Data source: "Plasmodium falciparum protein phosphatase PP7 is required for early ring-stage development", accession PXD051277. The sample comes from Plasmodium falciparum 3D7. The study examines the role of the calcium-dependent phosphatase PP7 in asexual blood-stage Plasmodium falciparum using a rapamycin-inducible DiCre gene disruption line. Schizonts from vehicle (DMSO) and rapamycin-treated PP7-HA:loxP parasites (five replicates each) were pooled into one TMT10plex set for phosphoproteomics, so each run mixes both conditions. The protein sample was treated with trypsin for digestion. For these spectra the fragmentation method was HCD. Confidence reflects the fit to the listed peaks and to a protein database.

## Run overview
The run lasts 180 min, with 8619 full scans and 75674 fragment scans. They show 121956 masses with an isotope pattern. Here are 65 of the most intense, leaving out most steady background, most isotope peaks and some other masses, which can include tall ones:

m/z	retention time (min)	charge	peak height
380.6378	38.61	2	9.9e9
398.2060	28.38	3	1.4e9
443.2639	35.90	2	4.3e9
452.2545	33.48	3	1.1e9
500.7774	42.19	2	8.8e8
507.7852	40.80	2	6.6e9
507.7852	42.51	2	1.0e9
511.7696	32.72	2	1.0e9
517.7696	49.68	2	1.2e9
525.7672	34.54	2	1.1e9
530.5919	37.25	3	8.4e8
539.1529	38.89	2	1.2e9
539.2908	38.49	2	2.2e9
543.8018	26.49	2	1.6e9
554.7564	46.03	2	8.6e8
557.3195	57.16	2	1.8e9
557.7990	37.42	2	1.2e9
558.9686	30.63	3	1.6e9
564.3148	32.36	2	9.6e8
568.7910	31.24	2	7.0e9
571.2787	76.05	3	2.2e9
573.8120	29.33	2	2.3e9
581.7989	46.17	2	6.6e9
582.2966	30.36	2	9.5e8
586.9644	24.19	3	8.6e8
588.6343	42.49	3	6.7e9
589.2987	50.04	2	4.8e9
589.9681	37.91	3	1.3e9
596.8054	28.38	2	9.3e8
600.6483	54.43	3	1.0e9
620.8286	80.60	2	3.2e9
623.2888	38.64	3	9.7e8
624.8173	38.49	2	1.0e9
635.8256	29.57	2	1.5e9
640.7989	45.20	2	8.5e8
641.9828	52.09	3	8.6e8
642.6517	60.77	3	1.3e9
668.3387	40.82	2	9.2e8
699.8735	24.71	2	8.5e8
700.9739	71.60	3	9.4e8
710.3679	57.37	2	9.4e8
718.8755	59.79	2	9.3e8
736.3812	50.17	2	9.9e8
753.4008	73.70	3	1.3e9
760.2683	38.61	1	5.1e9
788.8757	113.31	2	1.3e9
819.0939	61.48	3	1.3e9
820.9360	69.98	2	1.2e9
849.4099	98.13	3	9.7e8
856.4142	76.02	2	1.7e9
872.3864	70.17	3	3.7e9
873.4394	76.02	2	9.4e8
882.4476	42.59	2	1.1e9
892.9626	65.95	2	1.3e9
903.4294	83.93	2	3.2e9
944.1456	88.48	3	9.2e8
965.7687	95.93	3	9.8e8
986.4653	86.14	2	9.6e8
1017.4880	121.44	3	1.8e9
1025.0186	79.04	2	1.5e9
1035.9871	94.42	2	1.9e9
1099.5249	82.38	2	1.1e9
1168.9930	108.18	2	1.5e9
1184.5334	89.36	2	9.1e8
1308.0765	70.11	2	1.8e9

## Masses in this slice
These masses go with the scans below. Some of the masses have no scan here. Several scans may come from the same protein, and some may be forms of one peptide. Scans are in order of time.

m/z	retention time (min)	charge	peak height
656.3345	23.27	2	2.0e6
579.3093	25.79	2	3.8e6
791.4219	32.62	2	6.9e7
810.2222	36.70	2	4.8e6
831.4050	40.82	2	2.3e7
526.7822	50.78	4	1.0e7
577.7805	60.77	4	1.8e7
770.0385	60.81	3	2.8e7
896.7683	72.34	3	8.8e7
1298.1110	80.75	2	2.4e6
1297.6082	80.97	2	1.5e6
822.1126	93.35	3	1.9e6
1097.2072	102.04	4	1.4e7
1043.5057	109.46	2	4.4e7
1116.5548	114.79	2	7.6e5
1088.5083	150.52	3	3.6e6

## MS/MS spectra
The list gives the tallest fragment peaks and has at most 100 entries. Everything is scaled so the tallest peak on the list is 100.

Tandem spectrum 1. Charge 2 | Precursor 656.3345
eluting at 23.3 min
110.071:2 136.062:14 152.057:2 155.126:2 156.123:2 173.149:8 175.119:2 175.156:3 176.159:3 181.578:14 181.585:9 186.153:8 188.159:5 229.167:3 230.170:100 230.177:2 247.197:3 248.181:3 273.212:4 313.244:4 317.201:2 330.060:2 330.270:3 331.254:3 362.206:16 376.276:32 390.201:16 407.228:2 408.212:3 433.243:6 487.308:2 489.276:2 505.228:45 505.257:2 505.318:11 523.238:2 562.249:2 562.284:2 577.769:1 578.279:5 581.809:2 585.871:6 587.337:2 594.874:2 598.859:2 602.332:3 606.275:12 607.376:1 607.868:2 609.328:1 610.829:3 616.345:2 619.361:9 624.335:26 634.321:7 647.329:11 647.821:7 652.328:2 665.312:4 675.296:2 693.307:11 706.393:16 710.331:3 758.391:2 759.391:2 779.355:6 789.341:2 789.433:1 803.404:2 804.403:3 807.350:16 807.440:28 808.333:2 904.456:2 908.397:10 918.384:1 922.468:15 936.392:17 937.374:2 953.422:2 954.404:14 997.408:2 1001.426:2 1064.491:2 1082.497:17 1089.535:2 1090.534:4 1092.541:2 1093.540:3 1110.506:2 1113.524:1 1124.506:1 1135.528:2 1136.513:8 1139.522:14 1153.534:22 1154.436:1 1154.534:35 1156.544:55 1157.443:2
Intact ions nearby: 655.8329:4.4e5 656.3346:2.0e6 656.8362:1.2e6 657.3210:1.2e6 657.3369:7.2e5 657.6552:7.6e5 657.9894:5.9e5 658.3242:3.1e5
Interpretation: (tmt)-C(cam)DTSNEK(tmt)
Probability: 0.99
Marked peaks: cleaved tag = 230.17, b2 = 505.23, y1 = 376.28, y5 = 807.44, b6 = 936.39, b5 = 807.35, a1 = 362.21, b1 = 390.20, y4 = 706.39, y6 = 922.47, b3 = 606.28, y2 = 505.32, b4 = 693.31, parent-H2O 2+ = 647.33, a6 = 908.40, y3 = 619.36, parent-NH3 2+ = 647.82, a5 = 779.36, a3 = 578.28, a4 = 665.31, y3-NH3 = 602.33, b4-H2O = 675.30, y2-H2O = 487.31, y6-H2O = 904.46, b5-H2O = 789.34, b6-H2O = 918.38, y5-H2O = 789.43

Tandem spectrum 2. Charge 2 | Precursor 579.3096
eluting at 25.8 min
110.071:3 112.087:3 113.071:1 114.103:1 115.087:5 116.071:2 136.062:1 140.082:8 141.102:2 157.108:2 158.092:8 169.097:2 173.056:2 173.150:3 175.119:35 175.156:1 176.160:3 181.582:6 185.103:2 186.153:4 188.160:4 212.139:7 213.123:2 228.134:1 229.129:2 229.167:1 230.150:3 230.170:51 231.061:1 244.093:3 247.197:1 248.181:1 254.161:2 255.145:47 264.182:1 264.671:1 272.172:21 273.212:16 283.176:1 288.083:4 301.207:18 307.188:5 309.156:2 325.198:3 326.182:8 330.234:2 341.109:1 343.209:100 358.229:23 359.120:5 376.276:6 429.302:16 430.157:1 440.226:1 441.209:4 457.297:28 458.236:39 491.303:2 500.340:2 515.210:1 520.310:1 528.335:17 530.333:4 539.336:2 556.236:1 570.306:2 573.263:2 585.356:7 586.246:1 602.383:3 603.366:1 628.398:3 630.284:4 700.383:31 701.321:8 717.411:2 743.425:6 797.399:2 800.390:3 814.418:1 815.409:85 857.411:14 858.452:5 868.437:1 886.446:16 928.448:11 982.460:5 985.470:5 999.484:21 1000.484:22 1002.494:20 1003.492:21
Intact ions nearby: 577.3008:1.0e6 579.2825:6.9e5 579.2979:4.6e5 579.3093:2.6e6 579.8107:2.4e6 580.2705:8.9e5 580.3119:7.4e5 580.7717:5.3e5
Interpretation: (tmt)-AGVAGDDAPR
Probability: 0.99
Marked peaks: y3 = 343.21, b7 = 815.41, cleaved tag = 230.17, y2-NH3 = 255.15, y4 = 458.24, y1 = 175.12, b6 = 700.38, b3 = 457.30, b2 = 358.23, y2 = 272.17, b1 = 301.21, b4 = 528.34, a1 = 273.21, b8 = 886.45, a3 = 429.30, y9 = 857.41, y1-NH3 = 158.09, y7 = 701.32, y3-NH3 = 326.18, b5 = 585.36, internal-AGDD = 359.12, a8 = 858.45, y4-NH3 = 441.21, y6 = 630.28, internal-GDD = 288.08, imm R-NH3 = 112.09, y3-H2O = 325.20, y8 = 800.39, internal-AGD = 244.09, a2 = 330.23, b7-H2O = 797.40, internal-AP = 169.10, a4 = 500.34, y1-H2O = 157.11, parent-H2O 2+ = 570.31, y2-H2O = 254.16, y5 = 573.26, internal-GD = 173.06, internal-AP-CO = 141.10, y4-H2O = 440.23, y5-NH3 = 556.24, internal-GVA = 228.13, b8-H2O = 868.44, internal-DD = 231.06

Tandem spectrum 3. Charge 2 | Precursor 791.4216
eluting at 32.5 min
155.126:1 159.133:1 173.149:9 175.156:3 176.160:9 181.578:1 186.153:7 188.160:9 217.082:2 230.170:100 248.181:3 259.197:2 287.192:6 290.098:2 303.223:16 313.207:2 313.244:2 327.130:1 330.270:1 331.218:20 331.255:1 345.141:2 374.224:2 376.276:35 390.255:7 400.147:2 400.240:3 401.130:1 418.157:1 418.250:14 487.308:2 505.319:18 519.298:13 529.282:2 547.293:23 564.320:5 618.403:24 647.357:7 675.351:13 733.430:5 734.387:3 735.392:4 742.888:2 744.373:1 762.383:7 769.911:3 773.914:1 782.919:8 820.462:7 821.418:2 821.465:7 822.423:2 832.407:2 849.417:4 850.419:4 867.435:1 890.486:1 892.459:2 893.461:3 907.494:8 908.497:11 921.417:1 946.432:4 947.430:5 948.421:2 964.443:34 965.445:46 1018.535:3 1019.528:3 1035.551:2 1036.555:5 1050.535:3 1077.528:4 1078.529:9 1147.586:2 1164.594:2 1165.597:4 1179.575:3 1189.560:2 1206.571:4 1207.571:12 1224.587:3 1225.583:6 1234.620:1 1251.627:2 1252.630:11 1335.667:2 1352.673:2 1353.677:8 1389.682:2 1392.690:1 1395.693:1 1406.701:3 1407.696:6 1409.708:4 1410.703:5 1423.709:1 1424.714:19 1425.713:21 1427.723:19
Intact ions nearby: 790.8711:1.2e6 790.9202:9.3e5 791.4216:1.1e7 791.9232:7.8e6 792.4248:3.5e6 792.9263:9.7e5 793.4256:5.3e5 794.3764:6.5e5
Interpretation: (tmt)-TSEQSSDIEK(tmt)
Probability: 0.99
Marked peaks: cleaved tag = 230.17, y1 = 376.28, b7 = 964.44, y3 = 618.40, b3 = 547.29, b1 = 331.22, y2 = 505.32, a1 = 303.22, b2 = 418.25, b4 = 675.35, a3 = 519.30, y6 = 907.49, a4 = 647.36, b5 = 762.38, a2 = 390.26, y5 isotope = 821.47, y5 = 820.46, y4 = 733.43, b8 = 1077.53, b9 = 1206.57, b6 isotope = 850.42, b6 = 849.42, b7-H2O = 946.43, a5 = 734.39, y7-NH3 = 1018.54, b2-H2O = 400.24, y7 = 1035.55, y9 = 1251.63, internal-SEQ = 345.14, b3-H2O = 529.28, y2-H2O = 487.31, y8 = 1164.59, internal-SSD = 290.10, internal-SE = 217.08, a6 = 821.42, internal-SEQ-H2O = 327.13, internal-QSSD = 418.16, b5-H2O = 744.37

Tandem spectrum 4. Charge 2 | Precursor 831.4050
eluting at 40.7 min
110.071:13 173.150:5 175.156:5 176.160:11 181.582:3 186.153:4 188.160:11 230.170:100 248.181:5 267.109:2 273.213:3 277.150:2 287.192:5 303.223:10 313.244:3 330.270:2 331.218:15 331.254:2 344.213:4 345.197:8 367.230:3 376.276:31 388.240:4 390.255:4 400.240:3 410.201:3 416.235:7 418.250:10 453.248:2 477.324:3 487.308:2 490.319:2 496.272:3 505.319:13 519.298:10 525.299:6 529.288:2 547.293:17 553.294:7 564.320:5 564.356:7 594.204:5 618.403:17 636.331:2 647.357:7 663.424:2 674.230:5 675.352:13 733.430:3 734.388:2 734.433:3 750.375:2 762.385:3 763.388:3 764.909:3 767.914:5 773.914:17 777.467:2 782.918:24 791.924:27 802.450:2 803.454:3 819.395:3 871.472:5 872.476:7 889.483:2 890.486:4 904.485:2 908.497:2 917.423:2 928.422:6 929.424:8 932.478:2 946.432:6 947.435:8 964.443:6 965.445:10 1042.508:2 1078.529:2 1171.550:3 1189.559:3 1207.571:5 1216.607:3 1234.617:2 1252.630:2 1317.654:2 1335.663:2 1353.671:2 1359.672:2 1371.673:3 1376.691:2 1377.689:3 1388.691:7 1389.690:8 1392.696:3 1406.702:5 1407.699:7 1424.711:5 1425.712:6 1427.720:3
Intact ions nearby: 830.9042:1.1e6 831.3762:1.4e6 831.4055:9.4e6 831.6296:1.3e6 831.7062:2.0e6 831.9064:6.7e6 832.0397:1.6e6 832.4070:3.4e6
Against scan 3, this peptide measures about 79.97 Da heavier. Shared peaks include scan 3's b2, b3, b4, b5, y1, y2, y3 and y4.
Interpretation: (tmt)-TSEQSS(ph)DIEK(tmt)
Probability: 0.98
Marked peaks: cleaved tag = 230.17, y1 = 376.28, b3 = 547.29, y3 = 618.40, b1 = 331.22, b4 = 675.35, y2 = 505.32, a3 = 519.30, b2 = 418.25, a1 = 303.22, a4 = 647.36, b7-H3PO4 = 946.43, a2 = 390.26, b2-H2O = 400.24, y4 = 733.43, b5 = 762.39, y6-H3PO4 = 889.48, y5-H3PO4 = 802.45, y2-H2O = 487.31, a5 = 734.39, b3-H2O = 529.29

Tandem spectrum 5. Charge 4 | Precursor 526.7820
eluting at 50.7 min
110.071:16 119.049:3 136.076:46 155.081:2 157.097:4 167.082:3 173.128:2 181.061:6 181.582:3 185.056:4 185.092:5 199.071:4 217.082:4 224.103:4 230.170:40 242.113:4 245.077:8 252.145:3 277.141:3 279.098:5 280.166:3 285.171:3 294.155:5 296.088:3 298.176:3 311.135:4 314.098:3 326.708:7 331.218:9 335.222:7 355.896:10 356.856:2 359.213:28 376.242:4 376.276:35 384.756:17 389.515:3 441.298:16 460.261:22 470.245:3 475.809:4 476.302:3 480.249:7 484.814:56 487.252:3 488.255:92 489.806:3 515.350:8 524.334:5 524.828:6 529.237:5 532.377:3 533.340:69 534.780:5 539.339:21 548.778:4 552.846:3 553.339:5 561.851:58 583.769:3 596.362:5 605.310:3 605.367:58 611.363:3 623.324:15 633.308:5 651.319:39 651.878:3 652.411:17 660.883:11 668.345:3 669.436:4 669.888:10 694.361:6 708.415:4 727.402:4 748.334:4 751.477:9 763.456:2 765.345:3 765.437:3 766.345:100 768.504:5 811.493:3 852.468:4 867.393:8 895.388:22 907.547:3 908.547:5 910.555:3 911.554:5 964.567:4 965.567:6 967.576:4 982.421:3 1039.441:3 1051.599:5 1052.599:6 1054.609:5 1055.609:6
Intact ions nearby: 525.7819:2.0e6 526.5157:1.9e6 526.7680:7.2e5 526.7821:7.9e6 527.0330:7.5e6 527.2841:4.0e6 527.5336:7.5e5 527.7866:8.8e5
Interpretation: (tmt)-EEYDESGPSIVHRK(tmt)
Probability: 0.99
Marked peaks: b4 = 766.35, b2 = 488.26, y7 2+ = 533.34, y8 2+ = 561.85, y9 2+ = 605.37, y6 2+ = 484.81, imm Y = 136.08, cleaved tag = 230.17, b3 = 651.32, y1 = 376.28, b1 = 359.21, a2 = 460.26, b5 = 895.39, y3-NH3 = 652.41, y4 2+ = 384.76, imm H = 110.07, y5 2+ = 441.30, a3 = 623.32, y10-H2O 2+ = 660.88, y7 3+ = 355.90, y10 2+ = 669.89, y4-NH3 = 751.48, a1 = 331.22, a5 = 867.39, y2-NH3 = 515.35, internal-DE = 245.08, y3 2+ = 335.22, y3-NH3 2+ = 326.71, y7-NH3 2+ = 524.83, internal-PS = 185.09, y8-NH3 2+ = 553.34, b3-H2O = 633.31, y9-H2O 2+ = 596.36, y7-H2O 2+ = 524.33, y4 = 768.50, internal-YD = 279.10, y4-NH3 2+ = 376.24, b4-H2O = 748.33, y3 = 669.44, internal-ES-H2O = 199.07, internal-SGP-H2O = 224.10, internal-SGP = 242.11, internal-PS-CO = 157.10, y6-H2O 2+ = 475.81, internal-ES = 217.08, y11 2+ = 727.40, y6-NH3 2+ = 476.30, internal-PSI = 298.18, internal-PSI-H2O = 280.17, b6 = 982.42, b7 = 1039.44, internal-PS-H2O = 167.08, y2 = 532.38, y8-H2O 2+ = 552.85, b2-H2O = 470.25, internal-GP = 155.08

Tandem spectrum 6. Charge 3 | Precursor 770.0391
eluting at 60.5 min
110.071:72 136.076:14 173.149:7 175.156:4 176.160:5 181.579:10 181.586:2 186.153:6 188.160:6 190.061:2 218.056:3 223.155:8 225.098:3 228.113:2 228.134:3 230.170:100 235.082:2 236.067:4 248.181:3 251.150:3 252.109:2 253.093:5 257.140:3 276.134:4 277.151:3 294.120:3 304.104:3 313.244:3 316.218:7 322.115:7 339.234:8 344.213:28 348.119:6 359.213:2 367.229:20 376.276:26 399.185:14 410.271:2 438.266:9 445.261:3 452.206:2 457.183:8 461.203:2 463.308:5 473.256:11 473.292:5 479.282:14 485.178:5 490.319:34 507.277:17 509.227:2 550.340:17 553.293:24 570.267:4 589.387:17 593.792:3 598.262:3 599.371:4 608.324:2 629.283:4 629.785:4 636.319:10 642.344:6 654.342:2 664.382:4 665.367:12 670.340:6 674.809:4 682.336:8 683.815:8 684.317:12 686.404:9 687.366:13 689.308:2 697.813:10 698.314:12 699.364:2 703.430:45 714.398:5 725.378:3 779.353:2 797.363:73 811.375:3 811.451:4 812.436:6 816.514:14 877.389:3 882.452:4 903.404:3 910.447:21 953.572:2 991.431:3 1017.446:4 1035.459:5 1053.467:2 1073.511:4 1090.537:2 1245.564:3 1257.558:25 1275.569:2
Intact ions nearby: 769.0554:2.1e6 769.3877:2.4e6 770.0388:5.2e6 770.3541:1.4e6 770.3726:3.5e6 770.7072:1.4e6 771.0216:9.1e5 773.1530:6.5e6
Interpretation: (tmt)-HADEDIYS(ph)DHINVNK(tmt)
Probability: 0.99
Marked peaks: cleaved tag = 230.17, b5 = 797.36, imm H = 110.07, y4 = 703.43, y2 = 490.32, y1 = 376.28, b9-H3PO4 = 1257.56, b3 = 553.29, b6 = 910.45, b1 = 367.23, y3 = 589.39, y5 = 816.51, b5 2+ = 399.19, imm Y = 136.08, b10-H3PO4 2+ isotope = 698.31, b10-H3PO4 2+ = 697.81, b2 = 438.27, y4-NH3 = 686.40, a1 = 339.23, b4 = 682.34, internal-HI-CO = 223.16, internal-DH = 253.09, y2-NH3 = 473.29, a6 = 882.45, b9-H3PO4 2+ isotope = 629.79, b9-H3PO4 2+ = 629.28, b7 = 1073.51, b3 2+ = 277.15, b12-H3PO4 2+ = 811.38, internal-DH-CO = 225.10, internal-HI = 251.15, internal-IN = 228.13, y6 = 953.57, a4 = 654.34, a2 = 410.27, b5-H2O = 779.35

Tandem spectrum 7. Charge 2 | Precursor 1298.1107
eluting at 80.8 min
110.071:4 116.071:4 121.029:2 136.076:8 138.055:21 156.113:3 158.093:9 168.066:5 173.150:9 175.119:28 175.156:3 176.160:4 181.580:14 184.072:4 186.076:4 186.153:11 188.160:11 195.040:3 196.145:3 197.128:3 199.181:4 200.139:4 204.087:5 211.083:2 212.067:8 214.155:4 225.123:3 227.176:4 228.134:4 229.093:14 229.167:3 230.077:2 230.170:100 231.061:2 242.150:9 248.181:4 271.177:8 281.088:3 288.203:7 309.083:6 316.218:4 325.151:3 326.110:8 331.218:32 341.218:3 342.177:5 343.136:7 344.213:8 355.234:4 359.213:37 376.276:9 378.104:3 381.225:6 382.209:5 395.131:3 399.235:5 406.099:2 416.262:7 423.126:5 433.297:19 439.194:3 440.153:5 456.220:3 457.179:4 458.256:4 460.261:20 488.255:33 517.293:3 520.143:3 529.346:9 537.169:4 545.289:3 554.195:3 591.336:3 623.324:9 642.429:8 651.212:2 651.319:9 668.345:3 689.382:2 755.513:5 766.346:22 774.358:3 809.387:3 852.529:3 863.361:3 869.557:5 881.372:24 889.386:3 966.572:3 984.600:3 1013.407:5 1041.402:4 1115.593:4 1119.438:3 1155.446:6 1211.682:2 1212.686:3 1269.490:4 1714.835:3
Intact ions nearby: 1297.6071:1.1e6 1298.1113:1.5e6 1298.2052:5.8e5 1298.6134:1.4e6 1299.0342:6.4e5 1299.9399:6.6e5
Interpretation: (tmt)-EEYDDC(cam)NNNNNNNIIIQIR via the M+1 peak
Probability: 0.95
Marked peaks: cleaved tag = 230.17, b1 = 359.21, b2 = 488.26, a1 = 331.22, y1 = 175.12, b5 = 881.37, b4 = 766.35, a2 = 460.26, internal-NN = 229.09, y4 = 529.35, a3 = 623.32, y1-NH3 = 158.09, internal-IQ = 242.15, b3 = 651.32, y5 = 642.43, imm Y = 136.08, y2-NH3 = 271.18, y3 = 416.26, internal-NNN = 343.14, y2 = 288.20, b7 = 1155.45, internal-NNI = 342.18, a6 = 1013.41, y6 = 755.51, y7 = 869.56, y3-NH3 = 399.24, internal-II-CO = 199.18, internal-NI-CO = 200.14, internal-NI = 228.13, b6 = 1041.40, internal-IIQ = 355.23, b8 = 1269.49, internal-II = 227.18, internal-NNNN = 457.18, internal-IQ-CO = 214.16, b5-H2O = 863.36, y7-NH3 = 852.53, y10 isotope = 1212.69, internal-NII = 341.22, y8-NH3 = 966.57, internal-NNNI = 456.22, internal-DD = 231.06, y10 = 1211.68

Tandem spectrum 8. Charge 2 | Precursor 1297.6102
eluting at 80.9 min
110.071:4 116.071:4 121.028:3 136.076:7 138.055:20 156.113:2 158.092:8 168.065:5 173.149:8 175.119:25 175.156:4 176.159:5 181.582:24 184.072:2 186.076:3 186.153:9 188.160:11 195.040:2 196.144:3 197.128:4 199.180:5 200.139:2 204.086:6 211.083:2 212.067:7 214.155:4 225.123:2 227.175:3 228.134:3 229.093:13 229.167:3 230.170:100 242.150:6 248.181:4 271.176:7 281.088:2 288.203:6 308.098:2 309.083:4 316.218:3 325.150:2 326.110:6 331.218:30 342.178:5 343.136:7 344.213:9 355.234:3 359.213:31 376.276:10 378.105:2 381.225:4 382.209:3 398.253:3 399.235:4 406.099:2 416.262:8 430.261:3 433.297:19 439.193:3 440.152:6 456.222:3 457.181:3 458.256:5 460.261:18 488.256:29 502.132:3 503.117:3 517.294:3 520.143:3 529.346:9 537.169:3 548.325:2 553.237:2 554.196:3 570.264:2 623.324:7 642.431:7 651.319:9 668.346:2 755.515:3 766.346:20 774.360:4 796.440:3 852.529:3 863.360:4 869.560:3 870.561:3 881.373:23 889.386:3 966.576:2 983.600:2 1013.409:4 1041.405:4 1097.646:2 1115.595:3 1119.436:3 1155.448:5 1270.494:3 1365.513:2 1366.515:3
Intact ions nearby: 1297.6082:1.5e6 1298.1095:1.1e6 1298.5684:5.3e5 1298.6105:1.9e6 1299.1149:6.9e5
Interpretation: (tmt)-EEYDDC(cam)NNNNNNNIIIQIR
Probability: 0.99
Marked peaks: cleaved tag = 230.17, b1 = 359.21, a1 = 331.22, b2 = 488.26, y1 = 175.12, b5 = 881.37, b4 = 766.35, a2 = 460.26, y4 = 529.35, b3 = 651.32, y1-NH3 = 158.09, y3 = 416.26, a3 = 623.32, y5 = 642.43, y2-NH3 = 271.18, imm Y = 136.08, internal-NNN = 343.14, y2 = 288.20, internal-NNI = 342.18, b7 = 1155.45, b6 = 1041.41, a6 = 1013.41, y3-NH3 = 399.24, b5-H2O = 863.36, internal-NNNN = 457.18, y7 isotope = 870.56, b9-NH3 = 1366.52, y7 = 869.56, y6 = 755.52, y3-H2O = 398.25, internal-IIQ = 355.23, y7-NH3 = 852.53, internal-NNNI = 456.22, y8 = 983.60, y8-NH3 = 966.58, b9-H2O = 1365.51, y9 = 1097.65
Probably co-isolated: (tmt)-NNSNDDDDMDNGYVTFDGK(tmt) (2+), giving y1 = 376.28, y2 = 433.30, b2 = 458.26, y3 = 548.33, b5 = 774.36, y5 = 796.44, b6 = 889.39, y8 = 1115.60, b8 = 1119.44

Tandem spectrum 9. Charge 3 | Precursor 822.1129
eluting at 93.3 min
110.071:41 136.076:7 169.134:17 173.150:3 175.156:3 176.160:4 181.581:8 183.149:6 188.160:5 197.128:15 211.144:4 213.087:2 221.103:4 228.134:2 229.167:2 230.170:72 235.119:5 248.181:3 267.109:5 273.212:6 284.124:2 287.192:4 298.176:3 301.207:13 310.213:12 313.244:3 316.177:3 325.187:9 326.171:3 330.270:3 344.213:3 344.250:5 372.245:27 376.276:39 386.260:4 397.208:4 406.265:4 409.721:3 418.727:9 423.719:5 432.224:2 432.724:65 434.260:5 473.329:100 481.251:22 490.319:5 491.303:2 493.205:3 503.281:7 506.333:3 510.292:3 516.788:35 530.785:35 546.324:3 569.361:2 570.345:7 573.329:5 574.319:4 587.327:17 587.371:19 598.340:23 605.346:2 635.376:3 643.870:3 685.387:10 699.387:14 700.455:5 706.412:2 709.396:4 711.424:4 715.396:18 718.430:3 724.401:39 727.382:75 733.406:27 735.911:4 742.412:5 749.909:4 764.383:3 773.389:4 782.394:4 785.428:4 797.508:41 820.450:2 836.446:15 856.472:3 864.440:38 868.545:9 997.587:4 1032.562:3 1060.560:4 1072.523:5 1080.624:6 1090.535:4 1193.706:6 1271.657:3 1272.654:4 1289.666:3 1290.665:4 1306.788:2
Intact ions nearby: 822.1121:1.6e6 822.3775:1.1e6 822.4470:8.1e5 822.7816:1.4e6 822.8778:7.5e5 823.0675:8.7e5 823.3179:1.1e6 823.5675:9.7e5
Interpretation: (tmt)-AAPEEHPVLLT(ph)EAPLNPK(tmt)
Probability: 0.99
Marked peaks: y2 = 473.33, b5 = 727.38, cleaved tag = 230.17, b6 2+ = 432.72, y5 = 797.51, imm H = 110.07, y1 = 376.28, b6 = 864.44, b8 2+ = 530.79, b2 = 372.25, b4 = 598.34, b7 2+ = 481.25, y3 = 587.37, b9 2+ = 587.33, internal-PV-CO = 169.13, internal-PV = 197.13, a6 = 836.45, a5 = 699.39, b1 = 301.21, internal-PVL = 310.21, b11-H3PO4 2+ = 685.39, y6 = 868.55, internal-PLN = 325.19, y3-NH3 = 570.35, y8-H3PO4 = 1080.62, internal-PL-CO = 183.15, a1 = 273.21, y9-H3PO4 = 1193.71, a2 = 344.25, b6-H2O 2+ = 423.72, internal-HP = 235.12, internal-EH = 267.11, y4 = 700.46, internal-PL = 211.14, y7 = 997.59, b13-H3PO4 2+ = 785.43, b12-H3PO4 2+ = 749.91, b8 = 1060.56, b10 2+ = 643.87, internal-PEEH = 493.21, a8 = 1032.56, internal-LN = 228.13, y10-H3PO4 = 1306.79, y3-H2O = 569.36

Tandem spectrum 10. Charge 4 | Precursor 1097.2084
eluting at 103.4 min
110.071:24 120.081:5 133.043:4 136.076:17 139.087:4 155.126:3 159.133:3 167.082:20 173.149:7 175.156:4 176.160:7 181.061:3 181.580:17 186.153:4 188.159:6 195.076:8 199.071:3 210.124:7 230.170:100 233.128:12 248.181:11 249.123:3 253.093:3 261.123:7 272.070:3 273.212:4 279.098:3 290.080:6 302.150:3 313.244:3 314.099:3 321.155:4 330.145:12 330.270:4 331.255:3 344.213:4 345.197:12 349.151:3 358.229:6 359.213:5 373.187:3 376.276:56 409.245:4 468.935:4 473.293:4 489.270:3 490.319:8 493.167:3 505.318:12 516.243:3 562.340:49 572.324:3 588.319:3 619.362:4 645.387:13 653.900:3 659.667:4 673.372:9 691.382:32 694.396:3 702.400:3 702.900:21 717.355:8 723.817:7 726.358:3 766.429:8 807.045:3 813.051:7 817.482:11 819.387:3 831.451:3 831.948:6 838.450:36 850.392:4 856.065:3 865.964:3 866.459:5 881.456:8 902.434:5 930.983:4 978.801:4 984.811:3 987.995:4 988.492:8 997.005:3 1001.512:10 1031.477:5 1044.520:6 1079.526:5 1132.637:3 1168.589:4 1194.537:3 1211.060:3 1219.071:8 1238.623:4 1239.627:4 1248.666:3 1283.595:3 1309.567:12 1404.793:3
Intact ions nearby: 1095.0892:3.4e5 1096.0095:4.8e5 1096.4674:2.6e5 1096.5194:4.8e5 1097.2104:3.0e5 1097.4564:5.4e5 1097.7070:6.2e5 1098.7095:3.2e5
Interpretation: no peptide assigned

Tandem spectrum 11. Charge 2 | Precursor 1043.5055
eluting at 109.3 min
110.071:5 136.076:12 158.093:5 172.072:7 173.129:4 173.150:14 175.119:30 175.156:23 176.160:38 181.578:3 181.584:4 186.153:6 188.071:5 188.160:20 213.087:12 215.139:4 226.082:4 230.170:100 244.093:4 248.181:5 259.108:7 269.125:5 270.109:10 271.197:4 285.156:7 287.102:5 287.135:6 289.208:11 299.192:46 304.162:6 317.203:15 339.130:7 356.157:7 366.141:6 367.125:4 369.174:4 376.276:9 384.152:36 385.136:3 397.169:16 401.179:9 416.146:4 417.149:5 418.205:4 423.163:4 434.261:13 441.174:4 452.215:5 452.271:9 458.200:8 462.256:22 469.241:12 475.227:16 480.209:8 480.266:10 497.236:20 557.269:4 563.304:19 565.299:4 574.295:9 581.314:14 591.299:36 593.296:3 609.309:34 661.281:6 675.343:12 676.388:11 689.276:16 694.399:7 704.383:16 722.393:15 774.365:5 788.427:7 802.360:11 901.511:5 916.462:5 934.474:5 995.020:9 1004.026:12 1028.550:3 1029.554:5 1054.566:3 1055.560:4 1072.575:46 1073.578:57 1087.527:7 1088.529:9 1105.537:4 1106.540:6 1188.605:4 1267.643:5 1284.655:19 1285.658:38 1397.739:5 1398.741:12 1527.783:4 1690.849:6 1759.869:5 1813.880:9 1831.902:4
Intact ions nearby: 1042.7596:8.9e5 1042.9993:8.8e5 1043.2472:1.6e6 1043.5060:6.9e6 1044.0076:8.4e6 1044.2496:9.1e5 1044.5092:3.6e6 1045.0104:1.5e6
Interpretation: (tmt)-S(ph)YELPDGNIITVGNER
Probability: 0.99
Marked peaks: cleaved tag = 230.17, y10 isotope = 1073.58, y10 = 1072.58, b3-H3PO4 = 591.30, internal-PDGN = 384.15, y1 = 175.12, b2-H3PO4 = 462.26, internal-PDGNI = 497.24, y12 = 1284.66, b3 = 689.28, b4-H3PO4 = 704.38, y4 = 475.23, b1 = 397.17, imm Y = 136.08, y6 = 675.34, b4 = 802.36, internal-PDG = 270.11, b8-H3PO4 isotope = 1088.53, y3-NH3 = 401.18, y5 = 574.30, y4-NH3 = 458.20, y7 = 788.43, internal-GNI = 285.16, b8-H3PO4 = 1087.53, y2-NH3 = 287.14, a3 = 661.28, y2 = 304.16, y1-NH3 = 158.09, a4 = 774.37, b6-H3PO4 = 916.46, y8 = 901.51, y13 = 1397.74, y10-H2O isotope = 1055.56, a1 = 369.17, y5-NH3 = 557.27, y3 = 418.21, y10-H2O = 1054.57

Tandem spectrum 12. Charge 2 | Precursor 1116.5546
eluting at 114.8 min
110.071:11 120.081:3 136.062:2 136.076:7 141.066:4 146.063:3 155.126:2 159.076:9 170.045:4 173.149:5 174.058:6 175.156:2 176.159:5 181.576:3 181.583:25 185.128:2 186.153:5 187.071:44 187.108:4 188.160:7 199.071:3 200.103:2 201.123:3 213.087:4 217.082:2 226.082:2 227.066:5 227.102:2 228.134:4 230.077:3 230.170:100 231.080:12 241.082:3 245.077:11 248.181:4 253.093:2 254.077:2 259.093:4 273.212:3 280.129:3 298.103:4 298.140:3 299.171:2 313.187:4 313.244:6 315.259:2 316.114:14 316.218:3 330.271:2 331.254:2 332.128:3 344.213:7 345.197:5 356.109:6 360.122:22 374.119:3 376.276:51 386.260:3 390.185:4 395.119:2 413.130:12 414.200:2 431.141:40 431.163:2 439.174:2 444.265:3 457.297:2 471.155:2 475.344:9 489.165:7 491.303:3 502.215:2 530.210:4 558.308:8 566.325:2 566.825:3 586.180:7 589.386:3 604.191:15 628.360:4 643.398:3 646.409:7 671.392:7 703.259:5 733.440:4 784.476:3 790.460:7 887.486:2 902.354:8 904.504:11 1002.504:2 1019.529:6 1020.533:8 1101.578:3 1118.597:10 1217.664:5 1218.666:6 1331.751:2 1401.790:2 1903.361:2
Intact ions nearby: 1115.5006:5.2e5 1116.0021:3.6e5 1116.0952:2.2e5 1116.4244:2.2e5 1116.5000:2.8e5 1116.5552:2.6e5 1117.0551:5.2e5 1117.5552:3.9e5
Interpretation: (ac)-MGEEDVQALVVDNGSGNVK(tmt)
Probability: 0.99
Marked peaks: cleaved tag = 230.17, y1 = 376.28, internal-GEED = 431.14, b3 = 360.12, b5 = 604.19, internal-GEE = 316.11, b2 = 231.08, y7 = 904.50, y9 = 1118.60, y2 = 475.34, y8 isotope = 1020.53, b8 = 902.35, b4 = 489.17, y4 = 646.41, b5-H2O = 586.18, y6 = 790.46, y8 = 1019.53, b1 = 174.06, y10 isotope = 1218.67, internal-EED-H2O = 356.11, b6 = 703.26, y10 = 1217.66, y5 = 733.44, internal-QAL = 313.19, internal-GEE-H2O = 298.10, a1 = 146.06, a3 = 332.13, y9-NH3 = 1101.58, internal-EED = 374.12, y3 = 589.39, y7-NH3 = 887.49, internal-VQA = 299.17, y8-NH3 = 1002.50, internal-DVQA = 414.20, y12 = 1401.79, b4-H2O = 471.16

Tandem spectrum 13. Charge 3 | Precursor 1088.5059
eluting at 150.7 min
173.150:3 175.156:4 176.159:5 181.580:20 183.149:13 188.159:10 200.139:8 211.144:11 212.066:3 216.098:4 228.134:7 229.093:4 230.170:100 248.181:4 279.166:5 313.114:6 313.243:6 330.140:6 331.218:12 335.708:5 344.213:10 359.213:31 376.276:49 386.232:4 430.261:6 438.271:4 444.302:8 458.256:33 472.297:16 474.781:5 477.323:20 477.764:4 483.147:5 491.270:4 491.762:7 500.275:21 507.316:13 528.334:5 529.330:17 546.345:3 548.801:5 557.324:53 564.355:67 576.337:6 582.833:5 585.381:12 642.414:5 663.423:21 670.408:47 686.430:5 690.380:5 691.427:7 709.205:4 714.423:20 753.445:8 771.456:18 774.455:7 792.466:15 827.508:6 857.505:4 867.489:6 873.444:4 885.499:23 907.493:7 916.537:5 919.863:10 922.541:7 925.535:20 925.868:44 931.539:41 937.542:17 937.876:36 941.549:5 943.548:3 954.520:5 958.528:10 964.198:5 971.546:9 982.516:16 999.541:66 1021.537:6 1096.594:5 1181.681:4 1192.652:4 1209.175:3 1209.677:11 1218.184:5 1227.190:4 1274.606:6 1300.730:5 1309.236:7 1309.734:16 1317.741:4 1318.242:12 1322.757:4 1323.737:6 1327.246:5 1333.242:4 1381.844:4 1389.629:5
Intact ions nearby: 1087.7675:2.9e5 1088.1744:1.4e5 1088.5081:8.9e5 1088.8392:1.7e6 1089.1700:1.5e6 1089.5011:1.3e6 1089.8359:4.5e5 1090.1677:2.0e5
Interpretation: (tmt)-NNVLTNNPLINLEDS(ph)S(ph)DNDEVSTK(tmt)
Probability: 0.99
Marked peaks: cleaved tag = 230.17, y3 = 564.36, b7 = 999.54, b3 = 557.32, y1 = 376.28, b4 = 670.41, b2 = 458.26, b6 = 885.50, y4 = 663.42, y2 = 477.32, b5 = 771.46, a3 = 529.33, b7-NH3 = 982.52, y5 = 792.47, internal-PL-CO = 183.15, b9 = 1209.68, internal-PL = 211.14, b1 = 344.21, a7 = 971.55, b5-H2O = 753.45, internal-IN-CO = 200.14, internal-IN = 228.13, y6 = 907.49, y5-H2O = 774.46, b6-H2O = 867.49, y7 = 1021.54, a2 = 430.26, internal-TNN = 330.14, b8 = 1096.59, a4 = 642.41, internal-NN = 229.09, b9-NH3 = 1192.65, b10 = 1322.76, internal-NPLI = 438.27, a9 = 1181.68, internal-TN = 216.10, a6 = 857.51, y3-H2O = 546.35

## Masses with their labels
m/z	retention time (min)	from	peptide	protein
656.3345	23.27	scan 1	(tmt)-C(cam)DTSNEK(tmt)	isoleucine--tRNA ligase (Q8IDZ9)
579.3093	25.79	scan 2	(tmt)-AGVAGDDAPR	ACT1
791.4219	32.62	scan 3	(tmt)-TSEQSSDIEK(tmt)	ACT1
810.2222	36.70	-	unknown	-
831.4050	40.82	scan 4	(tmt)-TSEQSS(ph)DIEK(tmt)	ACT1
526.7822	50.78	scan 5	(tmt)-EEYDESGPSIVHRK(tmt)	ACT1
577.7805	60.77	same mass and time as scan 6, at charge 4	(tmt)-HADEDIYS(ph)DHINVNK(tmt)	isoleucine--tRNA ligase (Q8IDZ9)
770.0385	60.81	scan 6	(tmt)-HADEDIYS(ph)DHINVNK(tmt)	isoleucine--tRNA ligase (Q8IDZ9)
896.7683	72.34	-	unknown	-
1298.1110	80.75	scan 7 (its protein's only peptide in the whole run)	(tmt)-EEYDDC(cam)NNNNNNNIIIQIR via the M+1 peak	Methyltransferase, putative (Q8IHT8) (rests on one peptide)
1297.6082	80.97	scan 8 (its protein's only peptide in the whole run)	(tmt)-EEYDDC(cam)NNNNNNNIIIQIR	Methyltransferase, putative (Q8IHT8) (rests on one peptide)
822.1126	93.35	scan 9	(tmt)-AAPEEHPVLLT(ph)EAPLNPK(tmt)	ACT1
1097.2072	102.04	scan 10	unknown	-
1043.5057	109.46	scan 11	(tmt)-S(ph)YELPDGNIITVGNER	ACT1
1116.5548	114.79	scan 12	(ac)-MGEEDVQALVVDNGSGNVK(tmt)	ACT1
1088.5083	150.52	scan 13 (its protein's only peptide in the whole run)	(tmt)-NNVLTNNPLINLEDS(ph)S(ph)DNDEVSTK(tmt)	Pre-mRNA-splicing factor CWC15, putative (Q8IBM8) (rests on one peptide)

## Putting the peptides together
- Scans 1 and 6: 2 peptides of isoleucine--tRNA ligase (PF3D7_1332900, Q8IDZ9). These scans cover residues 332-353 of its 1272 residues.
- Scans 2, 3, 4, 5, 9, 11 and 12: 6 peptides of Actin-1 (ACT1, Q8I4X0). These scans cover residues 1-29, 97-114, 230-255 and 361-374 of its 376 residues.